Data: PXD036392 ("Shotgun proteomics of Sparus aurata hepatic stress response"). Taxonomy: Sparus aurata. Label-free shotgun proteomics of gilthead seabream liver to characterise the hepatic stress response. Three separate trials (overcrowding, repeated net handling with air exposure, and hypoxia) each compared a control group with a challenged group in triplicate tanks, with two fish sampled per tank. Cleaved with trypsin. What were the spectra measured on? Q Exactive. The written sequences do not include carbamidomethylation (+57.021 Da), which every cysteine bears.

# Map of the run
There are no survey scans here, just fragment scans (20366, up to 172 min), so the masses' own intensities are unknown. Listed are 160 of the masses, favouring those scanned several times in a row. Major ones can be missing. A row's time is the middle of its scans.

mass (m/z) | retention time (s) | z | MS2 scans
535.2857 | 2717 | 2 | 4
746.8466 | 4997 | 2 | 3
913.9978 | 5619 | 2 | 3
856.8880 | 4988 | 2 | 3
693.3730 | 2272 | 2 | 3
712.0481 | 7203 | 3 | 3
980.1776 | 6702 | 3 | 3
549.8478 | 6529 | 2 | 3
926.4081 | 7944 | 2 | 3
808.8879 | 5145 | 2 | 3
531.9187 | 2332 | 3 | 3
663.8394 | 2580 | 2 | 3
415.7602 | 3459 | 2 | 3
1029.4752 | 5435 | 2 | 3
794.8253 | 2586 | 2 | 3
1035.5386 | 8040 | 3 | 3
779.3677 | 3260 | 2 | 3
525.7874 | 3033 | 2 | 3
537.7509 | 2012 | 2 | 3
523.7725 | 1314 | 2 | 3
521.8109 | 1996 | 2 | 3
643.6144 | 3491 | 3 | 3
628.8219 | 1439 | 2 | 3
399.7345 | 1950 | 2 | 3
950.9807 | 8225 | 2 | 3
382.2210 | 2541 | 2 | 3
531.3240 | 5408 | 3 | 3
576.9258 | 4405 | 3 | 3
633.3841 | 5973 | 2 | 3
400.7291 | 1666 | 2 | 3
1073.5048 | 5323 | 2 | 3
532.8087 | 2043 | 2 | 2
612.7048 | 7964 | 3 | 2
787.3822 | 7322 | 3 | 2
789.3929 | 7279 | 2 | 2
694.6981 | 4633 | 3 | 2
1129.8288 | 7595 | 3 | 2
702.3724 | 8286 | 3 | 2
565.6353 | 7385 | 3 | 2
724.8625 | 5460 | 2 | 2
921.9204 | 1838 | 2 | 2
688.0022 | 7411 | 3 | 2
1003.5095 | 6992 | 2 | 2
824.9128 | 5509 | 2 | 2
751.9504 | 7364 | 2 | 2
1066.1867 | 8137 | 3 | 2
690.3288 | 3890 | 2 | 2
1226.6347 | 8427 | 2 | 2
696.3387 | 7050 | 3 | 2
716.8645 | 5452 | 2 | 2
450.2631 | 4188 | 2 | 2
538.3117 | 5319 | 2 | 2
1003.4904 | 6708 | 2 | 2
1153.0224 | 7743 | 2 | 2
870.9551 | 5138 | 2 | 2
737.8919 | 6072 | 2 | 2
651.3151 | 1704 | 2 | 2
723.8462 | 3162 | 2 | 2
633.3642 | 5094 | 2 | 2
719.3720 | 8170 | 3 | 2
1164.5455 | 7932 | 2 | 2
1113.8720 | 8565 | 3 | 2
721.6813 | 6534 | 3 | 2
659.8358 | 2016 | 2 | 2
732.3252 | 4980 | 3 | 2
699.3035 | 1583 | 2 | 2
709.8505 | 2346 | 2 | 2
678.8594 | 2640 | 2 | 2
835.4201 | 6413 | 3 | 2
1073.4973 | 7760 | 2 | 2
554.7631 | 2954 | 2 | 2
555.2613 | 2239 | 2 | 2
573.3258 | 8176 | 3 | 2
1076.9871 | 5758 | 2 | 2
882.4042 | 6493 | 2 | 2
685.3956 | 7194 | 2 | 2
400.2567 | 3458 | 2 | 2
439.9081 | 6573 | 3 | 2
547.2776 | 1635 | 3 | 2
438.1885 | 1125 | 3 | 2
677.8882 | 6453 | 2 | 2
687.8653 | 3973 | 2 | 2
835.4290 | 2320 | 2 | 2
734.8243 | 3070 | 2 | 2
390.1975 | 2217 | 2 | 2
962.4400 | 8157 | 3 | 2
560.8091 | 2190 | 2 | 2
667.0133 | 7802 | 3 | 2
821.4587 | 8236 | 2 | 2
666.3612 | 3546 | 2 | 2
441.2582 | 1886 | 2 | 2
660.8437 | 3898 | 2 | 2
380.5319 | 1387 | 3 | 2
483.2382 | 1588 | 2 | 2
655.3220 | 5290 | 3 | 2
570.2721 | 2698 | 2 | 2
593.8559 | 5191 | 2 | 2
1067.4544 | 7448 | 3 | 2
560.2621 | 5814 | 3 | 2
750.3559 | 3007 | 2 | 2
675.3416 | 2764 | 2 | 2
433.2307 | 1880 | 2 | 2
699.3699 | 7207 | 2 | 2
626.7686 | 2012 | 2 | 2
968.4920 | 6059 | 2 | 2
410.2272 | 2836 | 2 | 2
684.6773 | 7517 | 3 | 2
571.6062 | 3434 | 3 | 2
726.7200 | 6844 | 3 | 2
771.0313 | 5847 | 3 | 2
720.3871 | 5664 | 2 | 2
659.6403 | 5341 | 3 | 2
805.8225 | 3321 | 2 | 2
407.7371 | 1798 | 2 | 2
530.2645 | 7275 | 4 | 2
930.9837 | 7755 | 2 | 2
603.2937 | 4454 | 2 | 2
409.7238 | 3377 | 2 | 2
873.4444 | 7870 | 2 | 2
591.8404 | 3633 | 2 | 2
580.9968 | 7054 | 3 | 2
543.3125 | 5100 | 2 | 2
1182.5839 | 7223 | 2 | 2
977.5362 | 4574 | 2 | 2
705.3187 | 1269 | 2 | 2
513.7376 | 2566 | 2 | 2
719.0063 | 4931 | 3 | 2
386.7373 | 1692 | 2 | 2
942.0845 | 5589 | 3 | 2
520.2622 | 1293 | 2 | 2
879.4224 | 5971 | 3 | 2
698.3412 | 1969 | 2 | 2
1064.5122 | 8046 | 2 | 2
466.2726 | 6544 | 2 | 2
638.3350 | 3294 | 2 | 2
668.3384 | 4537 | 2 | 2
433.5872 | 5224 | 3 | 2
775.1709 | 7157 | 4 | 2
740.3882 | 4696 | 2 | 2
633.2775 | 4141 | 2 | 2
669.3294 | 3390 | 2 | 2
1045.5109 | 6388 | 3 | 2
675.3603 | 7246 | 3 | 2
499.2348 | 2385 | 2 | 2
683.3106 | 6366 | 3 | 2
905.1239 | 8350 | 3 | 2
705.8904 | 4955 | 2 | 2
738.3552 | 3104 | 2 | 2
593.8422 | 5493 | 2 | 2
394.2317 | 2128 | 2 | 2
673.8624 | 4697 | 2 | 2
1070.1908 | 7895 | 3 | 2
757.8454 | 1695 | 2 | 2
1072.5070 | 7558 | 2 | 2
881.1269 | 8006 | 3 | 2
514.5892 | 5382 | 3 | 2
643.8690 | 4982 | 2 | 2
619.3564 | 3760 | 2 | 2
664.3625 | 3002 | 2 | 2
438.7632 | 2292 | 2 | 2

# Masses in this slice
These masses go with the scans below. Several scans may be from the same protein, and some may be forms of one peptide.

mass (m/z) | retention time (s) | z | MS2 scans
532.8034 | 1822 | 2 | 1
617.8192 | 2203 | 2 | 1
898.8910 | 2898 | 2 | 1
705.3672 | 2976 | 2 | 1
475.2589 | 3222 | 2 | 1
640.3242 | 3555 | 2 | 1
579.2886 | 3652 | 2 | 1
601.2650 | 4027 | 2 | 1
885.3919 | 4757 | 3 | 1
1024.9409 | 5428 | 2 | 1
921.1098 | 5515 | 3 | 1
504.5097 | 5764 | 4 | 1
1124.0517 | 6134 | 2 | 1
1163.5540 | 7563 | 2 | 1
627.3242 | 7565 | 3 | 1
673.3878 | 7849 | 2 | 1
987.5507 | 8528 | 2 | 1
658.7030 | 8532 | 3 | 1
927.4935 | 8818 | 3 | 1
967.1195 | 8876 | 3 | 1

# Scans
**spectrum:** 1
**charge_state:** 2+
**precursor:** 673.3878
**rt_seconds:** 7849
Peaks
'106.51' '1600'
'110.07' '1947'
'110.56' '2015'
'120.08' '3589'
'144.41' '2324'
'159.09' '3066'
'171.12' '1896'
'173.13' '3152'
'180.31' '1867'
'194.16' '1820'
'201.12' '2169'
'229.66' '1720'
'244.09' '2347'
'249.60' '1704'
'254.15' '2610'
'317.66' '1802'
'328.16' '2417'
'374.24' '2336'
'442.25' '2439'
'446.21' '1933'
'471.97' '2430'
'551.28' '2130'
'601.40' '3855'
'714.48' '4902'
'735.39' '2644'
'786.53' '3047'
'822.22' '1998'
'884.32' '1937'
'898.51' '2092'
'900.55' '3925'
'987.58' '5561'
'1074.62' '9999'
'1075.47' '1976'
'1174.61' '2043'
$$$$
Plausible peptides: {"ASISSDALSLLIR": 0.90}
From: endopeptidase La (LONP1, A0A671UXJ5)
Marked peaks: 1074.62 = y10, 987.58 = y9, 714.48 = y6, 900.55 = y8, 601.40 = y5, 254.15 = b3-H2O

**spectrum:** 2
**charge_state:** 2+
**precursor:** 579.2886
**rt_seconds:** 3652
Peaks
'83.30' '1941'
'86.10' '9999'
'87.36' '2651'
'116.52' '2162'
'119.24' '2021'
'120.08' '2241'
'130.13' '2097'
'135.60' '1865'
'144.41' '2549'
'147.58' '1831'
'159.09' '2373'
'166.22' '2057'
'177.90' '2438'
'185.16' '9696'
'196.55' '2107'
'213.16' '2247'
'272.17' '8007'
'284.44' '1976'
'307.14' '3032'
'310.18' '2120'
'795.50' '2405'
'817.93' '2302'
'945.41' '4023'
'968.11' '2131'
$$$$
Plausible peptides: {"LVTTSAFMCK": 0.60, "anything else": 0.40}
From: Zgc:162944 (zgc:162944, A0A671UWL9), if the peptide is right
Marked peaks: 86.10 = L/I immonium, 185.16 = a2, 945.41 = y8, 307.14 = y2, 213.16 = b2, 120.08 = F immonium

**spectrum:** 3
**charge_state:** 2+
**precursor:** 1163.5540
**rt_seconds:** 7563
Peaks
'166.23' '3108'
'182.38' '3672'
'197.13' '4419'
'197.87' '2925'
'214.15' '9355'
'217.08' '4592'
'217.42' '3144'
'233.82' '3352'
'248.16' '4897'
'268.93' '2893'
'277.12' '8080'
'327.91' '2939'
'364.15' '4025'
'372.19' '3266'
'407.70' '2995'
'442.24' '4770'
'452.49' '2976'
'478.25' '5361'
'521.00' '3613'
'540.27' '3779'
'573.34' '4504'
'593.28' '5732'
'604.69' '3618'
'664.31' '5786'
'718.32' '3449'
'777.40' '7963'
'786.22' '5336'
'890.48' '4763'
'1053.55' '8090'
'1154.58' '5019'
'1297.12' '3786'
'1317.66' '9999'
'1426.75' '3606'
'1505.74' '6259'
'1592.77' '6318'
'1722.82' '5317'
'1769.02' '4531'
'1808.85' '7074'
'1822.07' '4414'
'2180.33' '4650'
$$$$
Plausible peptides: {"QLFESESSTYTYLLADTETK": 0.99}
From: Persulfide dioxygenase ETHE1, mitochondrial (ETHE1, A0A671Y3J4)
Marked peaks: 1317.66 = y11, 214.15 = a2, 1053.55 = y9, 277.12 = internal FE, 777.40 = y7, 1808.85 = y16, 1592.77 = y14, 1505.74 = y13, 664.31 = y6, 593.28 = y5, 478.25 = y4, 248.16 = y2, 890.48 = y8, 217.08 = internal ES, 364.15 = internal FES, 372.19 = b3-NH3

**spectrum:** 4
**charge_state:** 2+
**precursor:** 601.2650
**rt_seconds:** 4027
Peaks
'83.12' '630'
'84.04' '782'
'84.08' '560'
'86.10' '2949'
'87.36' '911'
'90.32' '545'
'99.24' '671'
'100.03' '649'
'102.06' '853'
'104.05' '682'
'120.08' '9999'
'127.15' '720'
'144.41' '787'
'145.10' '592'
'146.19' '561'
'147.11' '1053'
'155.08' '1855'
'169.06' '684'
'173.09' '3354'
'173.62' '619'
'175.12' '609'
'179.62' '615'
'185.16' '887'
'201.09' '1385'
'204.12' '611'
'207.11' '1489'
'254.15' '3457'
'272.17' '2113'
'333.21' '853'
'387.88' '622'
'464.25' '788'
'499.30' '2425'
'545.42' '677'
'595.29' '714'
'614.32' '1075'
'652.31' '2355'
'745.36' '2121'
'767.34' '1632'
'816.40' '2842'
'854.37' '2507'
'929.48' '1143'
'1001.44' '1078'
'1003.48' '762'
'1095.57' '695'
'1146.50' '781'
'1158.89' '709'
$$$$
Plausible peptides: {"EAFSDGMMSVK": 0.99}
From: Asparagine synthetase [glutamine-hydrolyzing] (ASNS, A0A671WEI7)
Marked peaks: 120.08 = F immonium, 173.09 = a2, 854.37 = y8, 652.31 = y6, 767.34 = y7, 201.09 = b2, 1001.44 = y9, 147.11 = y1, 333.21 = y3, 102.06 = a1, 464.25 = y4, 84.04 = E-H2O immonium, 595.29 = y5, 104.05 = M immonium, 84.08 = K-NH3 immonium

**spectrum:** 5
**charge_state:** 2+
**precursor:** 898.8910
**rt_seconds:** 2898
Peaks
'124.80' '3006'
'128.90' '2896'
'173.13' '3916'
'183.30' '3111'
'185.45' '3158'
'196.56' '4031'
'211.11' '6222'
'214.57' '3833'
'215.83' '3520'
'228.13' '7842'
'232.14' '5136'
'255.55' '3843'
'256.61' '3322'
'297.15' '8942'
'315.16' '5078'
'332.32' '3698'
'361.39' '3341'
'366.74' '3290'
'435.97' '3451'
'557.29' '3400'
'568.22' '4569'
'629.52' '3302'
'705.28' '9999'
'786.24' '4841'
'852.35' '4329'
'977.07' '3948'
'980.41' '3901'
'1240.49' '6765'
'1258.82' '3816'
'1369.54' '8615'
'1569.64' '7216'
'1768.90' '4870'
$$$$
Plausible peptides: {"VQSIEMEQFHCCTK": 0.99}
From: Asparagine synthetase [glutamine-hydrolyzing] (ASNS, A0A671WEI7)
Marked peaks: 705.28 = y5, 297.15 = b3-H2O, 1369.54 = y10, 228.13 = b2, 1569.64 = y12, 1240.49 = y9, 211.11 = b2-NH3, 315.16 = b3, 568.22 = y4, 852.35 = y6, 980.41 = y7, 557.29 = b5

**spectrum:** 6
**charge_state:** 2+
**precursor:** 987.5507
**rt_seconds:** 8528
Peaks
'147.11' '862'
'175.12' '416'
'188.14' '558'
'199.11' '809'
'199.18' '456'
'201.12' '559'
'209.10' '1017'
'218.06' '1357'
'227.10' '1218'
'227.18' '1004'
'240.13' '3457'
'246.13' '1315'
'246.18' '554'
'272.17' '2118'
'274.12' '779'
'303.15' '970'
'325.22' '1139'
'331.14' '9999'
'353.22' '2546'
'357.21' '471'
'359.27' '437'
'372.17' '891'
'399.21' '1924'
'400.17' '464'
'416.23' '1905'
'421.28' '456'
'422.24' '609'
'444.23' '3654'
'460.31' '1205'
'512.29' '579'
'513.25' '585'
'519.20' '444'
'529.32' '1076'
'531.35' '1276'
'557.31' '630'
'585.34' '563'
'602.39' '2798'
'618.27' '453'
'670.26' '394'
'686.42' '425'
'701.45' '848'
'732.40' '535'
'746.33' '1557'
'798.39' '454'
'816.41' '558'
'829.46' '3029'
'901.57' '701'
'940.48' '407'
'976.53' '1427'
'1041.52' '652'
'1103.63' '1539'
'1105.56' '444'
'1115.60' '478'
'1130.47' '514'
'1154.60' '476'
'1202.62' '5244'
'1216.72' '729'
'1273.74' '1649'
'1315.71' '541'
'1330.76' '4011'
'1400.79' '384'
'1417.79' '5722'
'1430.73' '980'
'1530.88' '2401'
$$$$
Plausible peptides: {"IGCLLSGGLDSSLVAATLVK": 0.99}
From: Asparagine synthetase [glutamine-hydrolyzing] (ASNS, A0A671WEI7)
Marked peaks: 331.14 = b3, 1417.79 = y15, 1330.76 = y14, 444.23 = b4, 602.39 = y6, 1530.88 = y16, 416.23 = a4, 1273.74 = y13, 1103.63 = y11, 218.06 = internal GC, 246.13 = internal CL-CO, 531.35 = y5, 460.31 = y4, 529.32 = a5, 227.18 = internal LL, 303.15 = a3, 147.11 = y1, 701.45 = y7, 274.12 = internal CL, 1216.72 = y12, 901.57 = y9, 557.31 = b5, 201.12 = internal LS, 246.18 = y2, 357.21 = internal AATL, 199.18 = internal LL-CO, 359.27 = y3

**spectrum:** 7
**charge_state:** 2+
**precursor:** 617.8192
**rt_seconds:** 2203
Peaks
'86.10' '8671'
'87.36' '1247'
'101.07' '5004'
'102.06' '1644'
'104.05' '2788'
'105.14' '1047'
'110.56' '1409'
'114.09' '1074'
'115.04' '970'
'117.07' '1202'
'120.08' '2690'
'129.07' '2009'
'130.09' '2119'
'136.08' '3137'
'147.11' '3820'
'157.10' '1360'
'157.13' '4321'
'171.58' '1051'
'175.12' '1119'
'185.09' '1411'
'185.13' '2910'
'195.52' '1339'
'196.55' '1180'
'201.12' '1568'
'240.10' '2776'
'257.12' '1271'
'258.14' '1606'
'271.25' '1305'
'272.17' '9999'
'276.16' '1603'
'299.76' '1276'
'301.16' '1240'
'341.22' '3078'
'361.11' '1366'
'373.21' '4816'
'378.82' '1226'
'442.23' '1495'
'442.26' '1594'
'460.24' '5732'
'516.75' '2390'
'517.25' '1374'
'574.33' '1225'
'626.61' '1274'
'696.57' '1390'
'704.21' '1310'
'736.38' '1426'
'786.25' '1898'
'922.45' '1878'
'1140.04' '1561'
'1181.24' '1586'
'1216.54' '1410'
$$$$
Plausible peptides: {"LAQGEYISPEK": 0.99}
From: Long-chain-fatty-acid--CoA ligase (acsl6, A0A671WKI2)
Marked peaks: 86.10 = L/I immonium, 460.24 = y4, 101.07 = Q immonium, 373.21 = y3, 157.13 = a2, 147.11 = y1, 136.08 = Y immonium, 185.13 = b2, 516.75 = y9-H2O 2+, 130.09 = y1-NH3, 922.45 = y8, 102.06 = E immonium, 258.14 = y2-H2O, 276.16 = y2, 201.12 = internal IS, 736.38 = y6, 185.09 = internal SP, 517.25 = y9-NH3 2+, 157.10 = internal SP-CO, 257.12 = internal AQG

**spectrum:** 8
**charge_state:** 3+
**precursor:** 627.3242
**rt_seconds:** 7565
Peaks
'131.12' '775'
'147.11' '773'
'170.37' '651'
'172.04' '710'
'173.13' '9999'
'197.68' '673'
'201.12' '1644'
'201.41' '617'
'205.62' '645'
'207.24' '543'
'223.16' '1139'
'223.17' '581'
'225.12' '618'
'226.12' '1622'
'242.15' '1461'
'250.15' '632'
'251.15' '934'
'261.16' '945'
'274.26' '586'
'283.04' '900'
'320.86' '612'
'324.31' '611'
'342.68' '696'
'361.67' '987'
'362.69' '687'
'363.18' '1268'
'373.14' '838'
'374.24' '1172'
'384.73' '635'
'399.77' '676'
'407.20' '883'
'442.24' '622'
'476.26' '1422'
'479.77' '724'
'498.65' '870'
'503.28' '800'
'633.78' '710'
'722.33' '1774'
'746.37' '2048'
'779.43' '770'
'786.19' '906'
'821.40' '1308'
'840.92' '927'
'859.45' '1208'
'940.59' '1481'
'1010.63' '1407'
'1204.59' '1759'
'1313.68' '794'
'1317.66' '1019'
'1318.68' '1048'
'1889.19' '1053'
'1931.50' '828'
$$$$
Plausible peptides: {"TVPQHIMDVINEELNK": 0.99}
From: endopeptidase La (LONP1, A0A671UXJ5)
Marked peaks: 173.13 = a2, 746.37 = y6, 722.33 = internal PQHIMD, 1204.59 = y10, 201.12 = b2, 476.26 = internal PQHI, 363.18 = internal PQH, 859.45 = y7, 374.24 = y3, 1317.66 = y11, 261.16 = y2, 373.14 = internal NEE, 503.28 = y4, 147.11 = y1, 479.77 = y8 2+

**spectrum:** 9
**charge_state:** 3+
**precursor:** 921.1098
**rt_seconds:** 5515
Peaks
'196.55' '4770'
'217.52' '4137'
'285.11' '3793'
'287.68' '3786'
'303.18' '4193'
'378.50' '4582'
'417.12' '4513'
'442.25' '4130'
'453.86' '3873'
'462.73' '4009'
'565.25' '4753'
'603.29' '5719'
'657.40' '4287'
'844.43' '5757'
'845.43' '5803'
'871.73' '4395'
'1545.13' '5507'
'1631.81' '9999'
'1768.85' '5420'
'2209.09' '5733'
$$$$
Plausible peptides: none found

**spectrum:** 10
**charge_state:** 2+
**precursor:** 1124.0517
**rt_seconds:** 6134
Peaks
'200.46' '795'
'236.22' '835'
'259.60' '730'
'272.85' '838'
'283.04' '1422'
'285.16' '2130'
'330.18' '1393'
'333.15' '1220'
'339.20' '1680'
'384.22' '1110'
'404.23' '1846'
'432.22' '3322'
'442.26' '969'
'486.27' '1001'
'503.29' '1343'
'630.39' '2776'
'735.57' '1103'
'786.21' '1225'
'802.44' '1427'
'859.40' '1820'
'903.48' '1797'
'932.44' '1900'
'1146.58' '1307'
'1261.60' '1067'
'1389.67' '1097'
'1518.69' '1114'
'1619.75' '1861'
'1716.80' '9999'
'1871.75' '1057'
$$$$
Plausible peptides: {"VGVGAFPTEQDNETGDLLQTR": 0.99}
From: Adenylosuccinate synthetase (adssl, A0A671TPA6)
Marked peaks: 1716.80 = y15, 630.39 = y5, 285.16 = internal GVGA, 932.44 = y16 2+, 1619.75 = y14, 404.23 = y3, 903.48 = y8, 802.44 = y7, 1146.58 = y10, 1518.69 = y13, 384.22 = b5, 1389.67 = y12, 1261.60 = y11

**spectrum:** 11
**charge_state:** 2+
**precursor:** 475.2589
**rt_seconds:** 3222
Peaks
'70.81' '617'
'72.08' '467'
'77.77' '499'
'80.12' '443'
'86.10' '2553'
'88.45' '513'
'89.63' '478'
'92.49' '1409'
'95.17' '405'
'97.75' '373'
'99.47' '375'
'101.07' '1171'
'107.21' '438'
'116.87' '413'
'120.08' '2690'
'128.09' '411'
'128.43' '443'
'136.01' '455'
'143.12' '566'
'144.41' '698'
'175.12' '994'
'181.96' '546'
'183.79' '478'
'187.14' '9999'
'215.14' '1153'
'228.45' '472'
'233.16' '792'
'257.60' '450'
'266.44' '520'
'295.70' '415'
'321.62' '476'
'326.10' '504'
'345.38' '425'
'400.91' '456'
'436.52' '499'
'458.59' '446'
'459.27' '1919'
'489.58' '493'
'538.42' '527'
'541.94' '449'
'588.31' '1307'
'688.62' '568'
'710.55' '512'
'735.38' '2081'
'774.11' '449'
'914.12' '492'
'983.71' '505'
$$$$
Plausible peptides: {"TLFENAVR": 0.98}
From: Asparagine synthetase [glutamine-hydrolyzing] (ASNS, A0A671WEI7)
Marked peaks: 187.14 = a2, 120.08 = F immonium, 86.10 = L/I immonium, 735.38 = y6, 459.27 = y4, 588.31 = y5, 215.14 = b2, 175.12 = y1, 72.08 = V immonium

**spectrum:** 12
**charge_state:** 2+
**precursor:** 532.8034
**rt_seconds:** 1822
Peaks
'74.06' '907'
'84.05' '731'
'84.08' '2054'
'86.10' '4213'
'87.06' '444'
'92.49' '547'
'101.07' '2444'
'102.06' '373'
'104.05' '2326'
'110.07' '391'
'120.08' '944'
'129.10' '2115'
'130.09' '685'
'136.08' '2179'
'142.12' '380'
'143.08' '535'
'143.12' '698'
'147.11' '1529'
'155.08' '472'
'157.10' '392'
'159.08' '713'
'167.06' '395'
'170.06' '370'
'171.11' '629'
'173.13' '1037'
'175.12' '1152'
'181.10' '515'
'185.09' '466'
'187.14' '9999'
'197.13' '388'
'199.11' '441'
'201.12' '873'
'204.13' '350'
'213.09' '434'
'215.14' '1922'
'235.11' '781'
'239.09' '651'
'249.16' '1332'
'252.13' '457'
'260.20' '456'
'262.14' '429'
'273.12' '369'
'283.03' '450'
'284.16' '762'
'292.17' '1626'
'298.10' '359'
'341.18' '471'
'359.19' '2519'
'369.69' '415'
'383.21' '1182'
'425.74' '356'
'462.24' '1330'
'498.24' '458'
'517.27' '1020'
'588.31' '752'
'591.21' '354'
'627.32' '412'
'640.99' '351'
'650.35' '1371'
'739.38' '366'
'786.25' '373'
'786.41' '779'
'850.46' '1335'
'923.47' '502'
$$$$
Plausible peptides: {"TLSIYKPDK": 0.99}
From: Asparagine synthetase [glutamine-hydrolyzing] (ASNS, A0A671WEI7)
Marked peaks: 187.14 = a2, 86.10 = L/I immonium, 359.19 = y3, 136.08 = Y immonium, 129.10 = y1-H2O, 84.08 = K-NH3 immonium, 215.14 = b2, 292.17 = internal YK, 147.11 = y1, 650.35 = y5, 850.46 = y7, 173.13 = internal LS-CO, 74.06 = a1, 201.12 = internal LS, 284.16 = b3-H2O, 130.09 = y1-NH3, 341.18 = y3-H2O, 185.09 = internal PD-CO, 213.09 = internal PD, 262.14 = y2, 197.13 = b2-H2O, 425.74 = y7 2+

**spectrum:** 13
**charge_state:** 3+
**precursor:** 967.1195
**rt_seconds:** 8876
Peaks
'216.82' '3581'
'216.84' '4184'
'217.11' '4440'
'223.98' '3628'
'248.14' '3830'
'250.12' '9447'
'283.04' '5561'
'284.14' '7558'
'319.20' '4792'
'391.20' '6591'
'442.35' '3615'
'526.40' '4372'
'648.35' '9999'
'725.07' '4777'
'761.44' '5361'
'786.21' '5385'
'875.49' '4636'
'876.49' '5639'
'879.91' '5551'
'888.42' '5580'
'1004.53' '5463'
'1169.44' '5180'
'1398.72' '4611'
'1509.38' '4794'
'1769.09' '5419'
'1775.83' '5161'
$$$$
Plausible peptides: {"NYLDWLTSMPWGTNSEENLSLETAK": 0.90}
From: endopeptidase La (LONP1, A0A671UXJ5)
Marked peaks: 648.35 = y6, 250.12 = a2, 284.14 = internal PW, 391.20 = b3, 888.42 = y16 2+, 879.91 = y16-NH3 2+, 1004.53 = y9, 761.44 = y7, 1775.83 = y16, 319.20 = y3, 875.49 = y8

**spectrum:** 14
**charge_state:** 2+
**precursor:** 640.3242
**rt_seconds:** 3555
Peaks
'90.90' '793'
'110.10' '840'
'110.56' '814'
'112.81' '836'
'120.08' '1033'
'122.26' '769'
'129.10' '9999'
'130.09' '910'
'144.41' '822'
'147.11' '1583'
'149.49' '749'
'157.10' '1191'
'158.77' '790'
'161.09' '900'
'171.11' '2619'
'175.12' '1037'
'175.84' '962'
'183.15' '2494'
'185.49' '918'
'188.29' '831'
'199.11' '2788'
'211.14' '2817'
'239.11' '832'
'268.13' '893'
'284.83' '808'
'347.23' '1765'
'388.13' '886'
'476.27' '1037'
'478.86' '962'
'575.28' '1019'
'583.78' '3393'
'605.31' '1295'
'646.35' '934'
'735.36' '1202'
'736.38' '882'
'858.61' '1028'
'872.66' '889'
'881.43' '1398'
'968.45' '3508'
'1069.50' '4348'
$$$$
Plausible peptides: {"LPTSFEEETVK": 0.99}
From: Asparagine synthetase [glutamine-hydrolyzing] (ASNS, A0A671WEI7)
Marked peaks: 129.10 = y1-H2O, 1069.50 = y9, 968.45 = y8, 583.78 = y10 2+, 211.14 = b2, 199.11 = internal PT, 171.11 = internal PT-CO, 183.15 = a2, 347.23 = y3, 147.11 = y1, 605.31 = y5, 476.27 = y4, 120.08 = F immonium, 130.09 = y1-NH3, 388.13 = internal EEE

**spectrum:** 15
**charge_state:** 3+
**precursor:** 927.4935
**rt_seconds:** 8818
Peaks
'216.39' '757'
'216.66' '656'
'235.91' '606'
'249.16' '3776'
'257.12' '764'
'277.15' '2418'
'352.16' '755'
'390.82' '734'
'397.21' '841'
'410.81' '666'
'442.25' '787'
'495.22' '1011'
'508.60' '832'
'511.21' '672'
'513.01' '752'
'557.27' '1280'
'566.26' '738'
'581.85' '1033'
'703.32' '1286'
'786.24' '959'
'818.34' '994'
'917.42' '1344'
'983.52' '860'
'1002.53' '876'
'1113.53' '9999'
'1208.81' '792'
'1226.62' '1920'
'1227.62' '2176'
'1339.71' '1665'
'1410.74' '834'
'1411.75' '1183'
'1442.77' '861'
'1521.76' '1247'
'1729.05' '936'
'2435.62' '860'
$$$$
Plausible peptides: {"LYTGGPIADILQQALLPVVDHATCSK": 0.90}
From: Elastase 2 like (LOC115584357, A0A671X6W7)
Marked peaks: 1113.53 = y10, 249.16 = a2, 277.15 = b2, 1227.62 = y11 iso1, 1226.62 = y11, 1339.71 = y12, 917.42 = y8, 703.32 = y6, 557.27 = y10 2+, 1521.76 = y14-NH3, 1411.75 = y13 iso1, 495.22 = y4, 818.34 = y7, 983.52 = b10-H2O, 397.21 = internal PIAD, 1410.74 = y13, 257.12 = internal QQ, 352.16 = y6 2+, 566.26 = y5

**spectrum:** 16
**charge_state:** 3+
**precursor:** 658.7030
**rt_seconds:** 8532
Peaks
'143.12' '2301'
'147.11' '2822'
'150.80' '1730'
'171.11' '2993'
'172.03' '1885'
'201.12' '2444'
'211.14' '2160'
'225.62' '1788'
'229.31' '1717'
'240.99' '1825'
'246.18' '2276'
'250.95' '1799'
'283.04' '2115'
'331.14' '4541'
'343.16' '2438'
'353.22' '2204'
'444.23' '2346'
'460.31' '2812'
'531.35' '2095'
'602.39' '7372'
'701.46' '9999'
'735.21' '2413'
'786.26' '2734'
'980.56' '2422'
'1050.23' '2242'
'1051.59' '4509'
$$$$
Same neutral mass as scan 6, at another charge and at about the same time. Shared peaks include scan 6's b3, b4, y1, y2, y4, y5, y6 and y7.
Plausible peptides: {"IGCLLSGGLDSSLVAATLVK": 0.90}
From: Asparagine synthetase [glutamine-hydrolyzing] (ASNS, A0A671WEI7)
Marked peaks: 701.46 = y7, 602.39 = y6, 331.14 = b3, 171.11 = b2, 147.11 = y1, 460.31 = y4, 201.12 = internal LS, 343.16 = internal GGLD, 444.23 = b4, 143.12 = a2, 246.18 = y2, 531.35 = y5

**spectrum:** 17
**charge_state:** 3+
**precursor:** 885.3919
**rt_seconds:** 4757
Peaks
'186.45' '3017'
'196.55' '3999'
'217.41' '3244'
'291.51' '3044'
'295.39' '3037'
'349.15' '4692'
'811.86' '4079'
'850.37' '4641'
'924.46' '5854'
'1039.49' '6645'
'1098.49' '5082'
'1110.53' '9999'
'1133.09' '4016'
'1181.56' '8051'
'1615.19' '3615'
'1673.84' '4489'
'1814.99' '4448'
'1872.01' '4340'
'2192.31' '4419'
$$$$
Plausible peptides: {"NAYTRDEFTNTCAADAEIETAYK": 0.90}
From: Chloride intracellular channel protein (CLIC5, A0A671UMQ0)
Marked peaks: 1110.53 = y10, 1181.56 = y11, 1039.49 = y9, 924.46 = y8, 1098.49 = b9, 349.15 = b3, 850.37 = b7

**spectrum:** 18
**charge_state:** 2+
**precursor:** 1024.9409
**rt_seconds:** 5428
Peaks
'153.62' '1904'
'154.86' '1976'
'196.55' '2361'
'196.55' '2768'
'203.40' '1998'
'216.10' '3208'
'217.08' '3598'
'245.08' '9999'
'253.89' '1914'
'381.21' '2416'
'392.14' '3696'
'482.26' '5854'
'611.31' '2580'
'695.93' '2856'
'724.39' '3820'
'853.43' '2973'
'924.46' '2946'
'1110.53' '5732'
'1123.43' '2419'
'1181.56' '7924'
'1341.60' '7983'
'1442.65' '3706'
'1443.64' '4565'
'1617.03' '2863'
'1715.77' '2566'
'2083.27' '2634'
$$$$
Compared with scan 17, this peptide measures about 605.29 Da lighter. The peaks in common include scan 17's y8, y10 and y11. Moved by the same mass: scan 17's b7 to 245.08 (b2 here).
Plausible peptides: {"DEFTNTCAADAEIETAYK": 0.99}
From: Chloride intracellular channel protein (CLIC5, A0A671UMQ0)
Marked peaks: 245.08 = b2, 1341.60 = y12, 1181.56 = y11, 482.26 = y4, 1110.53 = y10, 1443.64 = y13 iso1, 724.39 = y6, 1442.65 = y13, 392.14 = b3, 217.08 = a2, 216.10 = internal TN, 853.43 = y7, 924.46 = y8, 611.31 = y5, 381.21 = y3

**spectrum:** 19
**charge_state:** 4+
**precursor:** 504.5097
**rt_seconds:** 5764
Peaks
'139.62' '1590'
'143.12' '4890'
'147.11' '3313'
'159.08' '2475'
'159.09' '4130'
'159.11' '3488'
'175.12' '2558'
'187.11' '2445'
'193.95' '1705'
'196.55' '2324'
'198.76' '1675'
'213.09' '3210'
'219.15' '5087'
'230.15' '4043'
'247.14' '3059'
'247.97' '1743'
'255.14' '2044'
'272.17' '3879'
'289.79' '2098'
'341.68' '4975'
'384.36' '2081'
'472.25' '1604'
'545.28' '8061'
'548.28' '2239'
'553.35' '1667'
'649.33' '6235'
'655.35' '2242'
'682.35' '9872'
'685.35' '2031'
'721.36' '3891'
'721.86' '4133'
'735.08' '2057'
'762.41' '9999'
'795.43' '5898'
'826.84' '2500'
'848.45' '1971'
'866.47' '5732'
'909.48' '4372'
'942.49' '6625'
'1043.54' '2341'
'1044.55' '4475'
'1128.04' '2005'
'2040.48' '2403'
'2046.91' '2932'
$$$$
Plausible peptides: {"TGSVTKPDWTFLHCLPR": 0.99}
From: ornithine carbamoyltransferase (OTC, A0A671VL63)
Marked peaks: 682.35 = y5, 545.28 = y4, 942.49 = y7, 795.43 = y6, 341.68 = y5 2+, 721.86 = y11 2+ iso1, 159.09 = W immonium, 721.36 = y11 2+, 272.17 = y2, 175.12 = y1, 159.08 = b2, 1043.54 = y8, 548.28 = internal WTFL, 255.14 = y2-NH3

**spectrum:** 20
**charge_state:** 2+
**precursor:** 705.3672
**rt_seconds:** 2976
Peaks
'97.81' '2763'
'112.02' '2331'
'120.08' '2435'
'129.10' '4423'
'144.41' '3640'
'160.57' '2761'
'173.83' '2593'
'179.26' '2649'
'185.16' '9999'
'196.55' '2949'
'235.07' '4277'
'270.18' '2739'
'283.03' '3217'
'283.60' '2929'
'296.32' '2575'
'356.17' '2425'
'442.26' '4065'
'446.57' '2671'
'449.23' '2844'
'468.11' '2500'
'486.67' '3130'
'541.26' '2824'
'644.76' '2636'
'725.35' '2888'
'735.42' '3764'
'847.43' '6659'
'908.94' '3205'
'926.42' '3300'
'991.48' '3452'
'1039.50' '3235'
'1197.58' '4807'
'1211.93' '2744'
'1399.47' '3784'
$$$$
Plausible peptides: {"VIGTISNSQEFSK": 0.90}
From: Endothelin-converting enzyme 1 (ECE1, A0A671Y696)
Marked peaks: 185.16 = a2, 1197.58 = y11, 129.10 = y1-H2O, 926.42 = y8, 1039.50 = y9, 725.35 = y6, 270.18 = b3, 120.08 = F immonium

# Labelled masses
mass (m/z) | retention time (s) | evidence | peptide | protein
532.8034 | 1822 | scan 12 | TLSIYKPDK | ASNS
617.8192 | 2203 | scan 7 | LAQGEYISPEK | acsl6
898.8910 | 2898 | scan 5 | VQSIEMEQFHCCTK | ASNS
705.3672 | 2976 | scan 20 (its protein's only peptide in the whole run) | VIGTISNSQEFSK | ECE1 (rests on one peptide)
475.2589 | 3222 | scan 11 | TLFENAVR | ASNS
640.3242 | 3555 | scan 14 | LPTSFEEETVK | ASNS
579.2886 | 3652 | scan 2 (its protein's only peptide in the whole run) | LVTTSAFMCK (uncertain) | Zgc:162944 (A0A671UWL9), if the peptide is right (rests on one peptide)
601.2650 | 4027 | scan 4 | EAFSDGMMSVK | ASNS
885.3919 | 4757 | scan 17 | NAYTRDEFTNTCAADAEIETAYK | CLIC5
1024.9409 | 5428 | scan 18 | DEFTNTCAADAEIETAYK | CLIC5
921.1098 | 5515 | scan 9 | unknown | -
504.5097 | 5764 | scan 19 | TGSVTKPDWTFLHCLPR | OTC
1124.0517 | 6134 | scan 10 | VGVGAFPTEQDNETGDLLQTR | adssl
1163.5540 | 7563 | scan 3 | QLFESESSTYTYLLADTETK | ETHE1
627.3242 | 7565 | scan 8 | TVPQHIMDVINEELNK | LONP1
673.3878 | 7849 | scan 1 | ASISSDALSLLIR | LONP1
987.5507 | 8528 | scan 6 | IGCLLSGGLDSSLVAATLVK | ASNS
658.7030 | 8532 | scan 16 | IGCLLSGGLDSSLVAATLVK | ASNS
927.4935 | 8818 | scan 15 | LYTGGPIADILQQALLPVVDHATCSK | Elastase 2 like (A0A671X6W7)
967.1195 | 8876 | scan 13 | NYLDWLTSMPWGTNSEENLSLETAK | LONP1

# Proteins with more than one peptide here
- Scans 1, 8 and 13: 3 peptides of endopeptidase La (LONP1, A0A671UXJ5). These scans cover residues 488-503, 519-543 and 748-760 of its 829 residues.
- Scans 4, 5, 6, 11, 12, 14 and 16: 6 peptides of Asparagine synthetase [glutamine-hydrolyzing] (ASNS, A0A671WEI7). These scans cover residues 196-209, 222-232, 237-244, 253-272, 468-478 and 551-559 of its 561 residues.
- Scans 17 and 18: 2 peptides of Chloride intracellular channel protein (CLIC5, A0A671UMQ0). These scans cover residues 405-427 of its 435 residues.